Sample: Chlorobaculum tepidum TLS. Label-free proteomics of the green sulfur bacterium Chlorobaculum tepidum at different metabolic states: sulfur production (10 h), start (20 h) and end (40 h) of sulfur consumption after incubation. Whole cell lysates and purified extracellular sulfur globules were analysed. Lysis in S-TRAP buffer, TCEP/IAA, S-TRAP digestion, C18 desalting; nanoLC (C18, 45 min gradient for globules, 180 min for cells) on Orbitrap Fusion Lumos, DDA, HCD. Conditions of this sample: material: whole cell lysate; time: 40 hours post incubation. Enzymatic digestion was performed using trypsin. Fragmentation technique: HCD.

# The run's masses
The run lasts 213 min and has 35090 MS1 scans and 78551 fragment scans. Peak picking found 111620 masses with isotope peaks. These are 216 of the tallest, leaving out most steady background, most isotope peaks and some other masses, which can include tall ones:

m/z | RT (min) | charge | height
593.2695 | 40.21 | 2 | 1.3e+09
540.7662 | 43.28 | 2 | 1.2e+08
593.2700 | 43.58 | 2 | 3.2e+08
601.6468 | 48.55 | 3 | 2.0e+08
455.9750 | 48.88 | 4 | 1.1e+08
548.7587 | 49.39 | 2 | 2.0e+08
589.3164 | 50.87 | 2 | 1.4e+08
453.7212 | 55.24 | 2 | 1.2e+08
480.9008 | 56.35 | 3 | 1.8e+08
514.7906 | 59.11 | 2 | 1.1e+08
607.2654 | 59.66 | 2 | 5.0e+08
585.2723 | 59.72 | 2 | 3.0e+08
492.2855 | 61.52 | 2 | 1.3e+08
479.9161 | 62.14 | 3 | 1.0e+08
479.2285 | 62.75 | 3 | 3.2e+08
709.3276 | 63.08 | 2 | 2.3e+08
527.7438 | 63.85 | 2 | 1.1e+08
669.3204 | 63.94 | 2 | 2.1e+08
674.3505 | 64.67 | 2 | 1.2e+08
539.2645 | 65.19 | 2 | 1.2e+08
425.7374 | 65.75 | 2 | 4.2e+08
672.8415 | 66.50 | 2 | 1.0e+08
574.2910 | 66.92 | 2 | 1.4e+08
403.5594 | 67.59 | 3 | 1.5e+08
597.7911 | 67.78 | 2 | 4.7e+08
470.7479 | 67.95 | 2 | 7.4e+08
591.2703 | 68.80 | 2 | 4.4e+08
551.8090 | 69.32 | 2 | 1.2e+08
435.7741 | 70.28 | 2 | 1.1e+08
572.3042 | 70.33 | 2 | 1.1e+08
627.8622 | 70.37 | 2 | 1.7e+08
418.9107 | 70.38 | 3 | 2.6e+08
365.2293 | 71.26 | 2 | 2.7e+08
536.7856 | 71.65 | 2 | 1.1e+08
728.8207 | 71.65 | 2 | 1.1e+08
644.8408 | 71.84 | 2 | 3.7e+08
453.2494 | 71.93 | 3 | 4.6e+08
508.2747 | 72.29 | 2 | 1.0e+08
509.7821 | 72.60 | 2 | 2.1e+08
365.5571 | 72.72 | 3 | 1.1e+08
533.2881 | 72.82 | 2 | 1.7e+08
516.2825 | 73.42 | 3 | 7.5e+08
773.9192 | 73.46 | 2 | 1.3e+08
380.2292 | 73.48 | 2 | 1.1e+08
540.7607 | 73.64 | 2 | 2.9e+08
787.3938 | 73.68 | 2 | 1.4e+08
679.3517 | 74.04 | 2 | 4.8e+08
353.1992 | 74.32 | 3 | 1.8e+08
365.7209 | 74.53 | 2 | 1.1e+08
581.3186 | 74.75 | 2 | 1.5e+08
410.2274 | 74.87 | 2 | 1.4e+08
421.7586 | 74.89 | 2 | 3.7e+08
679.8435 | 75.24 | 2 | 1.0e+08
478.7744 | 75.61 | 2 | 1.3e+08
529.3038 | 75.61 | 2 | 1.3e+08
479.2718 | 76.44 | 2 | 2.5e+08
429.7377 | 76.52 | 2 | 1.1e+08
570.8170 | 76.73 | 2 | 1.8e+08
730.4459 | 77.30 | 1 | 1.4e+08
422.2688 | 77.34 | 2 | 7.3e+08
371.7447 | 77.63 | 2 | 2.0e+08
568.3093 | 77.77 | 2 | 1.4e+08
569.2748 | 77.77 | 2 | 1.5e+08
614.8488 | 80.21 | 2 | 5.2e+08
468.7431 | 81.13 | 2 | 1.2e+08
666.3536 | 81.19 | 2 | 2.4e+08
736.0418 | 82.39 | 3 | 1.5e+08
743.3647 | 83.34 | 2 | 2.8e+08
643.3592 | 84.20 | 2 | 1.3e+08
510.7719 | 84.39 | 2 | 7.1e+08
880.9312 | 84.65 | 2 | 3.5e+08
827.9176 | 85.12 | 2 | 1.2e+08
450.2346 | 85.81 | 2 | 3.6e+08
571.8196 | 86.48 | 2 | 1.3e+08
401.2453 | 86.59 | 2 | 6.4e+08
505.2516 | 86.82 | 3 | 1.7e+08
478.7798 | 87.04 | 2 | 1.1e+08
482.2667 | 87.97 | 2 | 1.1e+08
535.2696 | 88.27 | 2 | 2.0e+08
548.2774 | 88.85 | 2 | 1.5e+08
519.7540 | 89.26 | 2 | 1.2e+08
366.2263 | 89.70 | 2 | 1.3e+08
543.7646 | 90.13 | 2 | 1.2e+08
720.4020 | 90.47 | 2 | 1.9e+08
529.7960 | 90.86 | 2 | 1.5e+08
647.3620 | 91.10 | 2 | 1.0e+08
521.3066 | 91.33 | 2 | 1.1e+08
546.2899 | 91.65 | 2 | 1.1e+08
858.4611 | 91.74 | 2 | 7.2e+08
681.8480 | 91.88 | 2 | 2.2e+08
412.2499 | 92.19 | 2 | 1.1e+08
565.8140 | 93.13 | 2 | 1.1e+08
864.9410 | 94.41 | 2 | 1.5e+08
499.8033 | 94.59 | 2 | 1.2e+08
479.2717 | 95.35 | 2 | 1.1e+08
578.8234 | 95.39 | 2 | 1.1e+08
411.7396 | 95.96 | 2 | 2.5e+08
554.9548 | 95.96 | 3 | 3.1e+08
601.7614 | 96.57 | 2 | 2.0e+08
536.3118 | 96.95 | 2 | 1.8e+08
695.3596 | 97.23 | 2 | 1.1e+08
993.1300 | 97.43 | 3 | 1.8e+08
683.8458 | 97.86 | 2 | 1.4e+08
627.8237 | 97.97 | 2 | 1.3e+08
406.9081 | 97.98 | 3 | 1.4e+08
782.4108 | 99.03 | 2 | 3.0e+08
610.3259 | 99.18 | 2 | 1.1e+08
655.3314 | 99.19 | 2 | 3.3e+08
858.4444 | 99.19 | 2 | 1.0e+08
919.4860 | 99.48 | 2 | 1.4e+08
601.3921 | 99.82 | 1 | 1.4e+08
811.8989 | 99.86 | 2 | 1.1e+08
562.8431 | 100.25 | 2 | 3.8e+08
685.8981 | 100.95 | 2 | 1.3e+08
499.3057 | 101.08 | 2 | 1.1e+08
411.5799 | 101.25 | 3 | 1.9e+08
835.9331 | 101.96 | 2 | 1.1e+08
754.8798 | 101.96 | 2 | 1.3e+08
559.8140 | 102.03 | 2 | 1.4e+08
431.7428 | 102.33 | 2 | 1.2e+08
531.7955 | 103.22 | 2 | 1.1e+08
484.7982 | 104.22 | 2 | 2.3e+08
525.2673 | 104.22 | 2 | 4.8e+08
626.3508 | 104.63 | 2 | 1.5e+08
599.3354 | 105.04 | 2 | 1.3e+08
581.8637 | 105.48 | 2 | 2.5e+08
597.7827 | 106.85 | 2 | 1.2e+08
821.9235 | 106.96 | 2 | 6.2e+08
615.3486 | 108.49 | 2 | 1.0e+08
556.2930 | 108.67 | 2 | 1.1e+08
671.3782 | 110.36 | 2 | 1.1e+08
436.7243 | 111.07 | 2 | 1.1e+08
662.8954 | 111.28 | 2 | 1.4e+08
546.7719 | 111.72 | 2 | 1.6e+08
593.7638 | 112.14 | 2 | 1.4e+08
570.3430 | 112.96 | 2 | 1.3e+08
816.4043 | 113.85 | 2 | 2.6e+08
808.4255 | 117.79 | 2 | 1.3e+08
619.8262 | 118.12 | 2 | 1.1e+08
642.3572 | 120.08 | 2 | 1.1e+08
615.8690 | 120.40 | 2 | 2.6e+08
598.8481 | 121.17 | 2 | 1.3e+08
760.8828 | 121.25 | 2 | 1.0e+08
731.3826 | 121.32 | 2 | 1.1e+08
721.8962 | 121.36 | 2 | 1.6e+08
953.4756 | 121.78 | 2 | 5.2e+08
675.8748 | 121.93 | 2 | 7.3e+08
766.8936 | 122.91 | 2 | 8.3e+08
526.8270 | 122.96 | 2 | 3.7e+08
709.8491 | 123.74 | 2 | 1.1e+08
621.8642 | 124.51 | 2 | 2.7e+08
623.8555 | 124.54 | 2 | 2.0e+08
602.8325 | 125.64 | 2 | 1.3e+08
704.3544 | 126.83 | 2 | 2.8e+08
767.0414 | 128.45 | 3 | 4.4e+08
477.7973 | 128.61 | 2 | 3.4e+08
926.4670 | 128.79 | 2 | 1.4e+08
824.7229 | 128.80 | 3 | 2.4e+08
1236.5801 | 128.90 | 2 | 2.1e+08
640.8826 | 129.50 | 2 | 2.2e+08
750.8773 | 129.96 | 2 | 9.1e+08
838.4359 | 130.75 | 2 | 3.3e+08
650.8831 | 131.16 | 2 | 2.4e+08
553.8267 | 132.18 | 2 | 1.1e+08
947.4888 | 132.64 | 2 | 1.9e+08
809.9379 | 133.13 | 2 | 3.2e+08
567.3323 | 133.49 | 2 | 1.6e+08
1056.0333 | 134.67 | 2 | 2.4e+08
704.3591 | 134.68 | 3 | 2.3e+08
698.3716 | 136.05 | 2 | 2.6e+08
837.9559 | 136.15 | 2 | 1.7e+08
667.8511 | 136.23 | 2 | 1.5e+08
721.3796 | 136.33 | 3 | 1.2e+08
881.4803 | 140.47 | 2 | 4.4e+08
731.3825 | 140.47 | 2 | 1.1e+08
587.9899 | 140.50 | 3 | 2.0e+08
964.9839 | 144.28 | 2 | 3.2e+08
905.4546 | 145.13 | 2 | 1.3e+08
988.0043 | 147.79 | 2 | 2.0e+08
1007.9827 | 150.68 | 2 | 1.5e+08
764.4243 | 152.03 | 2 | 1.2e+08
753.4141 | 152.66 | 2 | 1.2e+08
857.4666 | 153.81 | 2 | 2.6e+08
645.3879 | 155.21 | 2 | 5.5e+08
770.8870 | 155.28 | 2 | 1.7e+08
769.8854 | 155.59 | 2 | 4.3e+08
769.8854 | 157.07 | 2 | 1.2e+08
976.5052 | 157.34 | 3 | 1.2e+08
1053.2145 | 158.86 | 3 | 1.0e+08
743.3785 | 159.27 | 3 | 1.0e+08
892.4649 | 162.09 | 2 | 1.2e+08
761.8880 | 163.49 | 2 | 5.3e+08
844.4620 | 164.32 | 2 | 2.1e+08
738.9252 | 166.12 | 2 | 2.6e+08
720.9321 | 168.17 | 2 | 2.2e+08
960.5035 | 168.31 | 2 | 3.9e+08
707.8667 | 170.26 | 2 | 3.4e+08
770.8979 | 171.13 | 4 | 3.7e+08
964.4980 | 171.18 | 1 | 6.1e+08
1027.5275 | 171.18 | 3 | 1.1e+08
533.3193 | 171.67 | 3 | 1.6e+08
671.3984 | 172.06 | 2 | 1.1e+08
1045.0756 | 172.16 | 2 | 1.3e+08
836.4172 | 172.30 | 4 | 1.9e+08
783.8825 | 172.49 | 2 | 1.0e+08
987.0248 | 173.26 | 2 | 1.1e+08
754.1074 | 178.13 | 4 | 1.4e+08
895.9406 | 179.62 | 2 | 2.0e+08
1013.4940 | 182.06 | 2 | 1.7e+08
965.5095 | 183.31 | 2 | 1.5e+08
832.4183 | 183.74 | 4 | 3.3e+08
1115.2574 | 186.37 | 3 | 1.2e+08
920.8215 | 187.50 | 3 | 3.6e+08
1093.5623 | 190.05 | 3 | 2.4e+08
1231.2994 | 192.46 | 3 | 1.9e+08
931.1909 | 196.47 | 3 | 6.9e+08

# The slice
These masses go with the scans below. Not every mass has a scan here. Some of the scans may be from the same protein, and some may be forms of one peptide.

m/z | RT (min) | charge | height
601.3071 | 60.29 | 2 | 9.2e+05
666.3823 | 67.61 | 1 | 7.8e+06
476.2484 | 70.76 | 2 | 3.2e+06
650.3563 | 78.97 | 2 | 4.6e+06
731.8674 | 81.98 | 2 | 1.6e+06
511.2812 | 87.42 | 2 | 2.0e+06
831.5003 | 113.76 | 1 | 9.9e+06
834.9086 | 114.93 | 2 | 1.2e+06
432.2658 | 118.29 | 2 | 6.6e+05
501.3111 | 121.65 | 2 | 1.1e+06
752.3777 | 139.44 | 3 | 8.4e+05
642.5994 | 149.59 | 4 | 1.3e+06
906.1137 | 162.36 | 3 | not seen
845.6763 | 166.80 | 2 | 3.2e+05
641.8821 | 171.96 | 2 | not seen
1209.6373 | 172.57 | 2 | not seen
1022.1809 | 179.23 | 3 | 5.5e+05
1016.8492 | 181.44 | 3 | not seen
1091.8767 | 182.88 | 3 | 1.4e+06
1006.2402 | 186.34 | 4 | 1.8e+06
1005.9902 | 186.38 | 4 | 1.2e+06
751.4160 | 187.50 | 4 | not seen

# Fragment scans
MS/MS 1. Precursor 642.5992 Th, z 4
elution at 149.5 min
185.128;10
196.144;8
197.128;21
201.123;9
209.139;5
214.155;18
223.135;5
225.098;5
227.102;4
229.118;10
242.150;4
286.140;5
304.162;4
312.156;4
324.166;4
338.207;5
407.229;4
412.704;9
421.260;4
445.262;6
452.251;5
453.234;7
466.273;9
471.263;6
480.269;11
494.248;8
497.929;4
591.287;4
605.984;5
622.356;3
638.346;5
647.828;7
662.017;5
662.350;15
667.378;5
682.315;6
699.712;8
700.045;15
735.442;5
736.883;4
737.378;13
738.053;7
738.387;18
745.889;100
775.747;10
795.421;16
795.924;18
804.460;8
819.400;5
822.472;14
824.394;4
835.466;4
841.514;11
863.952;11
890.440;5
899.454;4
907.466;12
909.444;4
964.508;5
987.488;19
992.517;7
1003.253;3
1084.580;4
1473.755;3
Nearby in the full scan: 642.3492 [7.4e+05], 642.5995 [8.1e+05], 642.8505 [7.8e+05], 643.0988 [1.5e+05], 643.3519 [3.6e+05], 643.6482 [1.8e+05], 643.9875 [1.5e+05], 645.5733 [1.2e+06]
Assignment: not identified

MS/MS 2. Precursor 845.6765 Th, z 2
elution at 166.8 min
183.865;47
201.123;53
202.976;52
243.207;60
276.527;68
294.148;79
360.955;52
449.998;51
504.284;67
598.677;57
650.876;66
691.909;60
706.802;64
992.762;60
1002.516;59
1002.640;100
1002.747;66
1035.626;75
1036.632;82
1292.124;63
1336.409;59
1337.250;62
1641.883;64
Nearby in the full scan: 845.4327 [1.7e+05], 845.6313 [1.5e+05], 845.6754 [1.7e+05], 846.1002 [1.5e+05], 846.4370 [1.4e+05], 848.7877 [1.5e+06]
Assignment: no reliable match

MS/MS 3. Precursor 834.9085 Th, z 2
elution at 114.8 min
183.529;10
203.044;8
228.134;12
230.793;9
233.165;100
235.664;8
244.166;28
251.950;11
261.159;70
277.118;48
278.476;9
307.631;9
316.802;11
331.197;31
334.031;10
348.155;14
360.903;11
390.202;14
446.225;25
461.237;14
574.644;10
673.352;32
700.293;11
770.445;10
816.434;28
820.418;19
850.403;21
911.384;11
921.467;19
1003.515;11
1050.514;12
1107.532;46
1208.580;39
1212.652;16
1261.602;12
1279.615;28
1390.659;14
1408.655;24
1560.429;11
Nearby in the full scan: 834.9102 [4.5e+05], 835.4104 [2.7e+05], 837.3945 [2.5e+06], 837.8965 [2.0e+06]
Assignment: IFEATGETFNIDSPK (confidence 0.99)
Annotation: y2 +PK at 244.166, y3 +S at 331.197, y4 +D at 446.225, y6 +NI at 673.352, y7 +F at 820.418, y8 +T at 921.467, y9 +E at 1050.514, y10 +G at 1107.532, y11 +T at 1208.580, y12 +A at 1279.615, y13 +E at 1408.655, b2 +IF at 261.159, b3 +E at 390.202, b4 +A at 461.237, y12-H2O at 1261.602, y13-H2O at 1390.659, a2 at 233.165, internal-NI at 228.134, internal-FE at 277.118, internal-FEA at 348.155

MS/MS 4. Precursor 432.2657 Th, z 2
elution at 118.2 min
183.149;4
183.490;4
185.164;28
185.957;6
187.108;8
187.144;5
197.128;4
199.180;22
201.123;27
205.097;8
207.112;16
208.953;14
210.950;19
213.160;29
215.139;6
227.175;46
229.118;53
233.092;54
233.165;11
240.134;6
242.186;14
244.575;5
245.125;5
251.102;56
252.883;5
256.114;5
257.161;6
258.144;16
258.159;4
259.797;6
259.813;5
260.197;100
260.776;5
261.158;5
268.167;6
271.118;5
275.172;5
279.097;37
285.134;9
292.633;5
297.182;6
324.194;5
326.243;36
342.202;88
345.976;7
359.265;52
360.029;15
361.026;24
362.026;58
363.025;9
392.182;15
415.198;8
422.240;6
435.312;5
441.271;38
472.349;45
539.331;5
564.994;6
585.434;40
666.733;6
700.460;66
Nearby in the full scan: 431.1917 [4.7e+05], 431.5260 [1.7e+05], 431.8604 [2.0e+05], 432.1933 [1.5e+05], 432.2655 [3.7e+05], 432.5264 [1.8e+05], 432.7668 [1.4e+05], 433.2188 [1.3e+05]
Assignment: YDILVLK (confidence 0.99)
Annotation: y2 +LK at 260.197, y3 +V at 359.265, y4 +L at 472.349, y5 +I at 585.434, y6 +D at 700.460, b2 +YD at 279.097, b3 +I at 392.182, y2-H2O at 242.186, a2 at 251.102, internal-ILV at 326.243, internal-DIL at 342.202, internal-DILV at 441.271

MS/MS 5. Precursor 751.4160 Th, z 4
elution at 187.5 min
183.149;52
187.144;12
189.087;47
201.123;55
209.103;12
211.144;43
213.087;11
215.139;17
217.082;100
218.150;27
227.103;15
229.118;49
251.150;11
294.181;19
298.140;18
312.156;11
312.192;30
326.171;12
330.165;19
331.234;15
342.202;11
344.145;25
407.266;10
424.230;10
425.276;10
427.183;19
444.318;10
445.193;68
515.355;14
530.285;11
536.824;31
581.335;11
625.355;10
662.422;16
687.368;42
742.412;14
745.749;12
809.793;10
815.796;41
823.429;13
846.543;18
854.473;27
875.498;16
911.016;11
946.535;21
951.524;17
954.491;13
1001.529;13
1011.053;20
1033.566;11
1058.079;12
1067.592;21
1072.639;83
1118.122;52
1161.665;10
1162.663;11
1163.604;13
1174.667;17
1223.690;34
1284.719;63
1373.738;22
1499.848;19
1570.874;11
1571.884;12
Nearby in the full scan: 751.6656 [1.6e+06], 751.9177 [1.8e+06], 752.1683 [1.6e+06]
Assignment: TDLDLPLTLEALHASKPDPEALFALLAK (confidence 0.99)
Annotation: y2 +AK at 218.150, y3 +L at 331.234, y4 +L at 444.318, y5 +A at 515.355, y6 +F at 662.422, y8 +AL at 846.543, y10 +PE at 1072.639, y10++ at 536.824, y12 +PD at 1284.719, y14 +SK at 1499.848, y15 +A at 1570.874, y16++ +H at 854.473, y17++ +L at 911.016, y18++ +A at 946.535, y19++ +E at 1011.053, y20++ +L at 1067.592, y21++ +T at 1118.122, y21+++ at 745.749, y22++ +L at 1174.667, y23+++ +P at 815.796, b2 +TD at 217.082, b3 +L at 330.165, b4 +D at 445.193, y2-NH3 at 201.123, b3-H2O at 312.156, b4-H2O at 427.183, a2 at 189.087, internal-LP-CO at 183.149, internal-LT-CO at 187.144, internal-HA at 209.103, internal-LP at 211.144, internal-PD at 213.087, internal-LT at 215.139, internal-PE at 227.103, internal-DL at 229.118, internal-LH at 251.150, internal-PLT-H2O at 294.181, internal-PEA at 298.140, internal-PLT at 312.192, internal-DLP at 326.171, internal-LDL at 342.202, internal-DLD at 344.145, internal-HASK at 424.230, internal-LPLT at 425.276, internal-PLTLEA at 625.355, y15 isotope at 1571.884

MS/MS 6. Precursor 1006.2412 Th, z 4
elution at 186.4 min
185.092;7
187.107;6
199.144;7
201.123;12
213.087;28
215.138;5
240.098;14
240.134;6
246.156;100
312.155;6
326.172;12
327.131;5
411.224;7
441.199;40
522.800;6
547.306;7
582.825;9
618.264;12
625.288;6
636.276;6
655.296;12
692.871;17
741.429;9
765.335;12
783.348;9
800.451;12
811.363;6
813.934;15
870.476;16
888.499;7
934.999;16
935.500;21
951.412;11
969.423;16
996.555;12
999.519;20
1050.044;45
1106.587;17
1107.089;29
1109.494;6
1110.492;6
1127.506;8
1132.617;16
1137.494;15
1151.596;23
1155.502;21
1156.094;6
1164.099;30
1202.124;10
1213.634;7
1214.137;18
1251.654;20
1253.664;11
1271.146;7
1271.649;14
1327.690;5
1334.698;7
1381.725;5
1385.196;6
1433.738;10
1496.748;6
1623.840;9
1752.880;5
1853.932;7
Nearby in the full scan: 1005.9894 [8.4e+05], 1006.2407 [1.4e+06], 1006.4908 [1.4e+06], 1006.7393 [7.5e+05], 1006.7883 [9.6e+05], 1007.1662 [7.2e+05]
Assignment: EQSPGHFWWPDLDVDLTEEIIENPERFPLVADAR at M+1 (confidence 0.99)
Annotation: y2 +AR at 246.156, y7 at 741.429, y8 +F at 888.499, y9++ +R at 522.800, y12++ +NPE at 692.871, y14++ +IE at 813.934, y15++ +I at 870.476, y16++ +E at 934.999, y17++ +E at 999.519, y18++ +T at 1050.044, y19++ +L at 1106.587, y20++ +D at 1164.099, y21++ +V at 1213.634, y22++ +D at 1271.146, y23++ +L at 1327.690, y24++ +D at 1385.196, y25++ +P at 1433.738, b6 at 636.276, b7 +F at 783.348, b8 +W at 969.423, b9 +W at 1155.502, y11-NH3 at 1253.664, y13-NH3 at 1496.748, y29-H2O++ at 1752.880, b2-H2O at 240.098, b3-H2O at 327.131, b6-H2O at 618.264, b7-H2O at 765.335, b8-H2O at 951.412, b9-H2O at 1137.494, a9 at 1127.506, internal-SP at 185.092, internal-PD at 213.087, internal-LT at 215.138, internal-PDL at 326.172, internal-PDLD at 441.199, internal-PGHFW at 625.288, internal-PDLDVD at 655.296, internal-PGHFWW at 811.363, y16++ isotope at 935.500, y19++ isotope at 1107.089, y21++ isotope at 1214.137, y22++ isotope at 1271.649

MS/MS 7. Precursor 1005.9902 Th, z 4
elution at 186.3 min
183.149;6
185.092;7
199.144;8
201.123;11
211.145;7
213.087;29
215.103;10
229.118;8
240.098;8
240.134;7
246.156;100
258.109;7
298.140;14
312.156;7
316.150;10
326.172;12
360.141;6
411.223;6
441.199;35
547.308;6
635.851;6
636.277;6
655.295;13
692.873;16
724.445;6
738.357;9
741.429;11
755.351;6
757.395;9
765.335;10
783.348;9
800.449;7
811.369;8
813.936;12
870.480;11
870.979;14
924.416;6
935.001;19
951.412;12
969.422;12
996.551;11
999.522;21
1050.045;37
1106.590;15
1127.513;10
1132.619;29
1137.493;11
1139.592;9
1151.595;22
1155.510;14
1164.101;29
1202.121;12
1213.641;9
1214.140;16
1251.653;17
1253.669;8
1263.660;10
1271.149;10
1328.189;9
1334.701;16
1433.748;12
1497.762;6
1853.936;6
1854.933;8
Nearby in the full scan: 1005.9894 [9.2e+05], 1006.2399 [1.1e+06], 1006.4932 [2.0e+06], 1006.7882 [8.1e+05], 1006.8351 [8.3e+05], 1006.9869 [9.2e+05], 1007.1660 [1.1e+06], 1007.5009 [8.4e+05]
Assignment: EQSPGHFWWPDLDVDLTEEIIENPERFPLVADAR (confidence 0.99)
Annotation: y2 +AR at 246.156, y7 at 741.429, y11++ at 635.851, y12++ +N at 692.873, y13++ +E at 757.395, y14++ +I at 813.936, y15++ +I at 870.480, y16++ +E at 935.001, y17++ +E at 999.522, y18++ +T at 1050.045, y19++ +L at 1106.590, y20++ +D at 1164.101, y21++ +V at 1213.641, y22++ +D at 1271.149, b2 +EQ at 258.109, b6 at 636.277, b7 +F at 783.348, b8 +W at 969.422, b9 +W at 1155.510, y11-NH3 at 1253.669, b2-H2O at 240.098, b7-H2O at 765.335, b8-H2O at 951.412, b9-H2O at 1137.493, a7 at 755.351, a9 at 1127.513, internal-PL-CO at 183.149, internal-SP at 185.092, internal-DL-CO at 201.123, internal-PL at 211.145, internal-PD at 213.087, internal-DL at 229.118, internal-PDL at 326.172, internal-TEE at 360.141, internal-PDLD at 441.199, internal-PDLDVD at 655.295, internal-PGHFWW at 811.369, y15++ isotope at 870.979, y21++ isotope at 1214.140
Looks chimeric with: VDTVYEQMVFAEATVAMPLIAGYAYHK [z=3] - b2 at 215.103, b3 at 316.150, y6 at 738.357, y10 at 1132.619, y11 at 1263.660, y12 at 1334.701

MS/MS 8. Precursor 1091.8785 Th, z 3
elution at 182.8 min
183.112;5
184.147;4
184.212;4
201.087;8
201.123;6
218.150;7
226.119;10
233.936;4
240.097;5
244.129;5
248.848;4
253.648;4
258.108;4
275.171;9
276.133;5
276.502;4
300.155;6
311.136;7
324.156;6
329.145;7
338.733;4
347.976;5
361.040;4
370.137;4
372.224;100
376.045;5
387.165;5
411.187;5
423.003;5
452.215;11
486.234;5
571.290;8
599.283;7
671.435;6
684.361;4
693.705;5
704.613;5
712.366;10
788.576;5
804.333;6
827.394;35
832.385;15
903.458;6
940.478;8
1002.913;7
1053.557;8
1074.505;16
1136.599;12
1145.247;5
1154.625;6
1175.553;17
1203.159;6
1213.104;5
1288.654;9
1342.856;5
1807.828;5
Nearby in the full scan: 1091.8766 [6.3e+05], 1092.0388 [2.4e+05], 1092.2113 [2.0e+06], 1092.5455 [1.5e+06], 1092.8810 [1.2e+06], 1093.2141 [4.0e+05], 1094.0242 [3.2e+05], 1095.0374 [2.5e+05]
Assignment: EVAEQFGAPPEQFIDLLTLTGDTSDNIPGAK (confidence 0.90)
Annotation: y2 +AK at 218.150, y3 +G at 275.171, y4 +P at 372.224, y11 at 1074.505, y12 +T at 1175.553, b3 +EVA at 300.155, b8 at 832.385, y23-NH3++ at 1213.104, b4-H2O at 411.187, a2 at 201.123, internal-AE at 201.087, internal-GAP at 226.119, internal-EQ-H2O at 240.097, internal-EQ at 258.108, internal-QF at 276.133, internal-AEQ-H2O at 311.136, internal-PPE at 324.156, internal-AEQ at 329.145, internal-PPEQ at 452.215, internal-PPEQF at 599.283, internal-PPEQFI at 712.366

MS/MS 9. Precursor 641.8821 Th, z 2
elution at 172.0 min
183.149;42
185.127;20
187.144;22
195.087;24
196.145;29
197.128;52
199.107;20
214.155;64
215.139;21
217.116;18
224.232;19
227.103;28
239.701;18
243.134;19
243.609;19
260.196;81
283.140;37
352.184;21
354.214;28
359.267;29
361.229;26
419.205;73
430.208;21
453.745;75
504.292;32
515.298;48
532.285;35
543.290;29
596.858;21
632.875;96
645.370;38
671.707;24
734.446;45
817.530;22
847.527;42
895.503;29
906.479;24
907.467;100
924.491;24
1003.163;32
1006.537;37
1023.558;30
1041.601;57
Assignment: QLGHILFDVLK (confidence 0.98)
Annotation: y2 +LK at 260.196, y3 +V at 359.267, y6 +LFD at 734.446, y7 +I at 847.527, y9 +GH at 1041.601, b8 at 924.491, b9 +V at 1023.558, b4-NH3 at 419.205, b5-NH3 at 532.285, b6-NH3 at 645.370, b8-H2O at 906.479, b8-NH3 at 907.467, b8-H2O++ at 453.745, b9-NH3 at 1006.537, a2 at 214.155, prec-H2O++ at 632.875, internal-GH at 195.087

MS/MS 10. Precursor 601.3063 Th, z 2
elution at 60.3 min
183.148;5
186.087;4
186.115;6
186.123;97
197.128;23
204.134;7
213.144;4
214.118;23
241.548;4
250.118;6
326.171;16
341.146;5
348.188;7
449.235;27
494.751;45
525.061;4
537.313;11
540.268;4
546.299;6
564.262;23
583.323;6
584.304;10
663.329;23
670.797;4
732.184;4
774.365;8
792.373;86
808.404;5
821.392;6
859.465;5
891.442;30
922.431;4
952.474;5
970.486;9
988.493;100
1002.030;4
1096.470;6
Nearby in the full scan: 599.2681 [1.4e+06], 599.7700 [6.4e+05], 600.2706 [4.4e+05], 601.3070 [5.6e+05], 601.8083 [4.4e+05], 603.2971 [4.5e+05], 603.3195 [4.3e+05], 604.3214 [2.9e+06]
Assignment: NVPVEVDTGSGK (confidence 0.99)
Annotation: y2 +GK at 204.134, y4 +GS at 348.188, y5 +T at 449.235, y6 +D at 564.262, y7 +V at 663.329, y8 +E at 792.373, y9 +V at 891.442, y10 +P at 988.493, y10++ at 494.751, b2 +NV at 214.118, y8-H2O at 774.365, y10-H2O at 970.486, a2 at 186.123, internal-VP at 197.128, internal-PVE at 326.171, internal-PVEVD at 540.268

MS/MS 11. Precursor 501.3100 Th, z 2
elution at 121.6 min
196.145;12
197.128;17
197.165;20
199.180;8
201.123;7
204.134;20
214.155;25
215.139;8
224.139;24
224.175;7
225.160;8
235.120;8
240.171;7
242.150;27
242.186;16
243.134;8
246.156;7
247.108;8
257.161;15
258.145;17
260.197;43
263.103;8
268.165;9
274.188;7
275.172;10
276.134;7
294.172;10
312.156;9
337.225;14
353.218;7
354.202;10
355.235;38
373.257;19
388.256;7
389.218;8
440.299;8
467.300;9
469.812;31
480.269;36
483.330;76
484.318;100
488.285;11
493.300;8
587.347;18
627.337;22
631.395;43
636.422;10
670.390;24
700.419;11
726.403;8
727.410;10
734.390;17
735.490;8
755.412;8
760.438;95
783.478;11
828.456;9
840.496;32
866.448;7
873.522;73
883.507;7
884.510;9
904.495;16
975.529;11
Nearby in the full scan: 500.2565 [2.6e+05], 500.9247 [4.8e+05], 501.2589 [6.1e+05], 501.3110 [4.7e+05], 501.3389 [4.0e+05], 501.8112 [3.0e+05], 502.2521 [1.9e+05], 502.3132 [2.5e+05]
Assignment: KLEFPLVR (confidence 0.99)
Annotation: y2 +VR at 274.188, y5 +FPL at 631.395, y6 +E at 760.438, y7 +L at 873.522, b2 +KL at 242.186, y2-NH3 at 257.161, y4-NH3 at 467.300, b2-H2O at 224.175, b2-NH3 at 225.160, b3-H2O at 353.218, b3-NH3 at 354.202

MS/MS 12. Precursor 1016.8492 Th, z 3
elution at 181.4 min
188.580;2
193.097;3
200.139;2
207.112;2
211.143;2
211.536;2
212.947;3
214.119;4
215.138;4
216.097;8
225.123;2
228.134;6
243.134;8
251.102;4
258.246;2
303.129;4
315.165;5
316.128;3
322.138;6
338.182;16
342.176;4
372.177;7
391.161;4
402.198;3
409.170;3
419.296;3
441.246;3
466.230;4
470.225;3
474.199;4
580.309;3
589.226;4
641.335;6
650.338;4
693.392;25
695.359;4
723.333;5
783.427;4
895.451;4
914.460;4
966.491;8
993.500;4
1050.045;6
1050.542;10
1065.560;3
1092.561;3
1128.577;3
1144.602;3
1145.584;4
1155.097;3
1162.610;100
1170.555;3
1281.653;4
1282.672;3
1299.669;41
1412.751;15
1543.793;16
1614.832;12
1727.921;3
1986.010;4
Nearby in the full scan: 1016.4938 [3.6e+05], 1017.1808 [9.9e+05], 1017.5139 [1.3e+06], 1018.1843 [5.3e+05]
Assignment: TGYSTNVQVLEELAMLHPVASDLLEYR (confidence 0.99)
Annotation: y2 +YR at 338.182, y4 +LE at 580.309, y5 +L at 693.392, y7 +SD at 895.451, y8 +A at 966.491, y9 +V at 1065.560, y10 +P at 1162.610, y11 +H at 1299.669, y11++ at 650.338, y12 +L at 1412.751, y13 +M at 1543.793, y14 +A at 1614.832, y15 +L at 1727.921, y17 +EE at 1986.010, y17++ at 993.500, y18++ +L at 1050.045, b3 +TGY at 322.138, b4 +S at 409.170, b7 +TNV at 723.333, y10-H2O at 1144.602, y10-NH3 at 1145.584, y11-H2O at 1281.653, y11-H2O++ at 641.335, y20-NH3++ at 1155.097, b4-H2O at 391.161, internal-VQ-CO at 200.139, internal-NV at 214.119, internal-LE-CO at 215.138, internal-TN at 216.097, internal-LE-H2O at 225.123, internal-VQ at 228.134, internal-LE at 243.134, internal-YS at 251.102, internal-STN at 303.129, internal-TNV at 315.165, internal-NVQ at 342.176, internal-LEE at 372.177, internal-STNV at 402.198, internal-NVQV at 441.246, internal-PVASD at 470.225, y18++ isotope at 1050.542

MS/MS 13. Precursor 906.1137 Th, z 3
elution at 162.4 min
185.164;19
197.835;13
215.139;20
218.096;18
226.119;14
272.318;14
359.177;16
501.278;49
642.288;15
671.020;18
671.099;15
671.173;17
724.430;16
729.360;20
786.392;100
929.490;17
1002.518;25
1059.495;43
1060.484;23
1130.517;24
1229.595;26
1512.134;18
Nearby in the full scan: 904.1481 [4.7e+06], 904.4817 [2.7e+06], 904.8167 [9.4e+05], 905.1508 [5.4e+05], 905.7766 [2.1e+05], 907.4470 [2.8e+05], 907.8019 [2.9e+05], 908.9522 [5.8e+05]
Assignment: not identified

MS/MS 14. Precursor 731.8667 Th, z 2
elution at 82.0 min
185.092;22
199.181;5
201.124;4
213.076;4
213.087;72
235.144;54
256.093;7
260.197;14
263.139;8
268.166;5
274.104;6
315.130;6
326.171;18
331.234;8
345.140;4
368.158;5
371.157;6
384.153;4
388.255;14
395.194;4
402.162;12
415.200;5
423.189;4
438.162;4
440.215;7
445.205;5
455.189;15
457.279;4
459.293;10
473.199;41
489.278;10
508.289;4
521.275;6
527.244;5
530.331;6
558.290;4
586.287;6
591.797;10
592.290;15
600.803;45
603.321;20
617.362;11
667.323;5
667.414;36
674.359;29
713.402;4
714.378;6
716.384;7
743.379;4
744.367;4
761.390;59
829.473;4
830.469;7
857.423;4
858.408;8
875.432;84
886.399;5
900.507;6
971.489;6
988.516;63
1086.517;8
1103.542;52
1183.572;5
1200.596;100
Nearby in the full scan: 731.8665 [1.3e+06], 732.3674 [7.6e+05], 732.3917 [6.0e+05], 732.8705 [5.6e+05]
Assignment: YVPDLNSANSNIR (confidence 0.99)
Annotation: y4 at 489.278, y5 +N at 603.321, y6 +A at 674.359, y7 +S at 761.390, y8 +N at 875.432, y9 +L at 988.516, y10 +D at 1103.542, y11 +P at 1200.596, y11++ at 600.803, b2 +YV at 263.139, y7-H2O at 743.379, y7-NH3 at 744.367, y8-H2O at 857.423, y8-NH3 at 858.408, y9-NH3 at 971.489, y10-NH3 at 1086.517, y11-NH3 at 1183.572, y11-H2O++ at 591.797, y11-NH3++ at 592.290, a2 at 235.144, internal-PD-CO at 185.092, internal-PD at 213.087, internal-PDL at 326.171, internal-PDLN at 440.215, internal-PDLNS at 527.244

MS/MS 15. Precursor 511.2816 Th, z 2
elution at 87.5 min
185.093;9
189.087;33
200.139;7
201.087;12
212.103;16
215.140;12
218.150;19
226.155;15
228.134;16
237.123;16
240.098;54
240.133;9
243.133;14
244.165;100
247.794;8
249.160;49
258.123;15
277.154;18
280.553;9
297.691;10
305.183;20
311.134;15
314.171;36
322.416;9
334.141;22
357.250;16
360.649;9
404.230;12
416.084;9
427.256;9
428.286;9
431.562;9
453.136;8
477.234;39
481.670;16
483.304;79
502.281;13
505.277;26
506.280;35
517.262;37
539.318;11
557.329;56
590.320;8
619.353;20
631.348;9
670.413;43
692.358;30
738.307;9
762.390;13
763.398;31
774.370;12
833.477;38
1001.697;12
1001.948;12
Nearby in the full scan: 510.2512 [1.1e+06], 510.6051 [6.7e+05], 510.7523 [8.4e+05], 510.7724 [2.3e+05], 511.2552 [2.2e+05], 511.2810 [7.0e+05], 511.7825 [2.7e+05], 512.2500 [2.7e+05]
Assignment: STYIEALPK (confidence 0.99)
Annotation: y2 +PK at 244.165, y3 +L at 357.250, y4 +A at 428.286, y5 +E at 557.329, y6 +I at 670.413, y7 +Y at 833.477, b2 +ST at 189.087, y2-H2O at 226.155, y5-H2O at 539.318, b3-H2O at 334.141, prec-H2O++ at 502.281, internal-IEA at 314.171, internal-IEAL at 427.256, internal-YIEA at 477.234

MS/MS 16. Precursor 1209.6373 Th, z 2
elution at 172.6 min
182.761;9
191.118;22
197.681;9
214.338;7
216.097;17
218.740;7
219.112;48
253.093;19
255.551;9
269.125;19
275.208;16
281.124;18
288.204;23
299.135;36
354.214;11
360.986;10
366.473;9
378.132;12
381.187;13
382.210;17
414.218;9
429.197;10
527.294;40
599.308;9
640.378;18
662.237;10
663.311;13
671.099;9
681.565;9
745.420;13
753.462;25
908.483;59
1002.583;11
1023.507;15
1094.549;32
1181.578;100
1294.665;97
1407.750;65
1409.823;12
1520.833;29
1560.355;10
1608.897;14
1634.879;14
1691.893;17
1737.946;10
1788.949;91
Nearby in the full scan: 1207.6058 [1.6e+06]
Assignment: AFIPSNPGNLLLSADYSQIELR (confidence 0.99)
Annotation: y2 +LR at 288.204, y6 at 745.420, y7 +Y at 908.483, y8 +D at 1023.507, y9 +A at 1094.549, y10 +S at 1181.578, y11 +L at 1294.665, y12 +L at 1407.750, y13 +L at 1520.833, y14 +N at 1634.879, y15 +G at 1691.893, y16 +P at 1788.949, b2 +AF at 219.112, y5-H2O at 640.378, a2 at 191.118, internal-SQ at 216.097, internal-NPG at 269.125, internal-PSN-H2O at 281.124, internal-PSN at 299.135, internal-PGNL at 382.210

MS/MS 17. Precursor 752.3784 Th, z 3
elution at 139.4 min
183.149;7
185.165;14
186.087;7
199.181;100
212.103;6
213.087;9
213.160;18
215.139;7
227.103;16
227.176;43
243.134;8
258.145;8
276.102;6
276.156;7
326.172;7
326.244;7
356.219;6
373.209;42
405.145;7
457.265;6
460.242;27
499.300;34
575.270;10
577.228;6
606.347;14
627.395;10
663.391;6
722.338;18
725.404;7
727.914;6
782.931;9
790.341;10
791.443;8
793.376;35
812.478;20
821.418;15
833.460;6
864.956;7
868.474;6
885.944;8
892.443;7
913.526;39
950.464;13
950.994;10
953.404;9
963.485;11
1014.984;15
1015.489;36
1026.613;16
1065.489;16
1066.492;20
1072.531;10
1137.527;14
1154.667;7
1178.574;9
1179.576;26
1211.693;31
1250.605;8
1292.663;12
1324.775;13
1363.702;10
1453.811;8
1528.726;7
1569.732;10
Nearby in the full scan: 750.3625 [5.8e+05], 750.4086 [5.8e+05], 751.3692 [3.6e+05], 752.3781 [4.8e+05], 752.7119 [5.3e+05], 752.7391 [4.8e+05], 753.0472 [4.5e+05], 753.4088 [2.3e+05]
Assignment: IIEEYRPDYLAVAFDSPEK (confidence 0.99)
Annotation: y2 +EK at 276.156, y3 +P at 373.209, y4 +S at 460.242, y5 +D at 575.270, y6 +F at 722.338, y7 +A at 793.376, y8 +V at 892.443, y9 +A at 963.485, y15++ at 885.944, y16++ +E at 950.464, y17++ +E at 1014.984, b2 +II at 227.176, b3 +E at 356.219, b9 at 1179.576, b10 +L at 1292.663, b11 +A at 1363.702, y2-H2O at 258.145, a2 at 199.181, internal-PD at 213.087, internal-IE-CO at 215.139, internal-PE at 227.103, internal-IE at 243.134, y17++ isotope at 1015.489
Looks chimeric with: LLETAM[Oxidation]QELGQITGQKPQVR [z=3] - b4 at 457.265, y4 at 499.300, y5 at 627.395, y7 at 812.478, y8 at 913.526, y9 at 1026.613, y10 at 1154.667, y11 at 1211.693, y12 at 1324.775, y13 at 1453.811

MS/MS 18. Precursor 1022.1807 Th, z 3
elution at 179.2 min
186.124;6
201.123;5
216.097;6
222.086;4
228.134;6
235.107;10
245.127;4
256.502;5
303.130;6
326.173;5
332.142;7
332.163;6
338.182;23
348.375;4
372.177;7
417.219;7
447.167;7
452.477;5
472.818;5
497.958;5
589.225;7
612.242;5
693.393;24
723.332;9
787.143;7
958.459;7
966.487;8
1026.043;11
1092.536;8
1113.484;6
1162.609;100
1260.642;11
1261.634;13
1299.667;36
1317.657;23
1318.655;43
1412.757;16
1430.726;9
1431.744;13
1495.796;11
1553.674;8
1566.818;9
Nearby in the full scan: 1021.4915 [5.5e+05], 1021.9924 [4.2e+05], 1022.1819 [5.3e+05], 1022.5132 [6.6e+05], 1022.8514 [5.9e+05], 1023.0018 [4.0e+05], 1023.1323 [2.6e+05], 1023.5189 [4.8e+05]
Relative to scan 12, this peptide measures about 15.99 Da heavier. Shared peaks include scan 12's b7, y2, y5, y8, y10, y11 and y12.
Assignment: TGYSTNVQVLEELAM[Oxidation]LHPVASDLLEYR (confidence 0.90)
Annotation: y2 +YR at 338.182, y5 +LLE at 693.393, y8 +ASD at 966.487, y10 +PV at 1162.609, y11 +H at 1299.667, y12 +L at 1412.757, b7 at 723.332, y13-CH4SO at 1495.796, y14-CH4SO at 1566.818, internal-TN at 216.097, internal-VQ at 228.134, internal-STN at 303.130, internal-LAM[Oxidation] at 332.163, internal-LEE at 372.177

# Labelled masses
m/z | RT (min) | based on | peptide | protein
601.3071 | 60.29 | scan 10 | NVPVEVDTGSGK | polA
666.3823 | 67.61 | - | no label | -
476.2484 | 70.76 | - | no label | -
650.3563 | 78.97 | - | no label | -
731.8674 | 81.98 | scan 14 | YVPDLNSANSNIR | polA
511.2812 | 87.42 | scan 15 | STYIEALPK | polA
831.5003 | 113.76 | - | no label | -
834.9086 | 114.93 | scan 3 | IFEATGETFNIDSPK | polA
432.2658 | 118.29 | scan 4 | YDILVLK | polA
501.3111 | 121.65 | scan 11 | KLEFPLVR | polA
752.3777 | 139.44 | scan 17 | IIEEYRPDYLAVAFDSPEK | polA
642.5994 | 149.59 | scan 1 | no label | -
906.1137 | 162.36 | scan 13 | no label | -
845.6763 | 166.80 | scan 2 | no label | -
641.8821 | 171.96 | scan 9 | QLGHILFDVLK | polA
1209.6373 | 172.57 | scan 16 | AFIPSNPGNLLLSADYSQIELR | polA
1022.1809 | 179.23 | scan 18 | TGYSTNVQVLEELAM[Oxidation]LHPVASDLLEYR | polA
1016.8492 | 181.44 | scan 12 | TGYSTNVQVLEELAMLHPVASDLLEYR | polA
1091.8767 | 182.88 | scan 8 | EVAEQFGAPPEQFIDLLTLTGDTSDNIPGAK | polA
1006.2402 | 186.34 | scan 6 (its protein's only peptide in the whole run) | EQSPGHFWWPDLDVDLTEEIIENPERFPLVADAR at M+1 | DUF2442 domain-containing protein (Q8KB64) (rests on one peptide)
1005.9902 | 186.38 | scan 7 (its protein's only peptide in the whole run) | EQSPGHFWWPDLDVDLTEEIIENPERFPLVADAR | DUF2442 domain-containing protein (Q8KB64) (rests on one peptide)
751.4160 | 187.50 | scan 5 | TDLDLPLTLEALHASKPDPEALFALLAK | polA

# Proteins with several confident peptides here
- Scans 3, 4, 5, 8, 9, 10, 11, 12, 14, 15, 16, 17 and 18: 12 peptides of DNA polymerase I (polA, Q8KBW5). These scans cover residues 79-97, 197-227, 280-307, 444-450, 548-555, 590-615, 624-650, 657-665, 711-732, 842-854 and 933-944 of its 950 residues.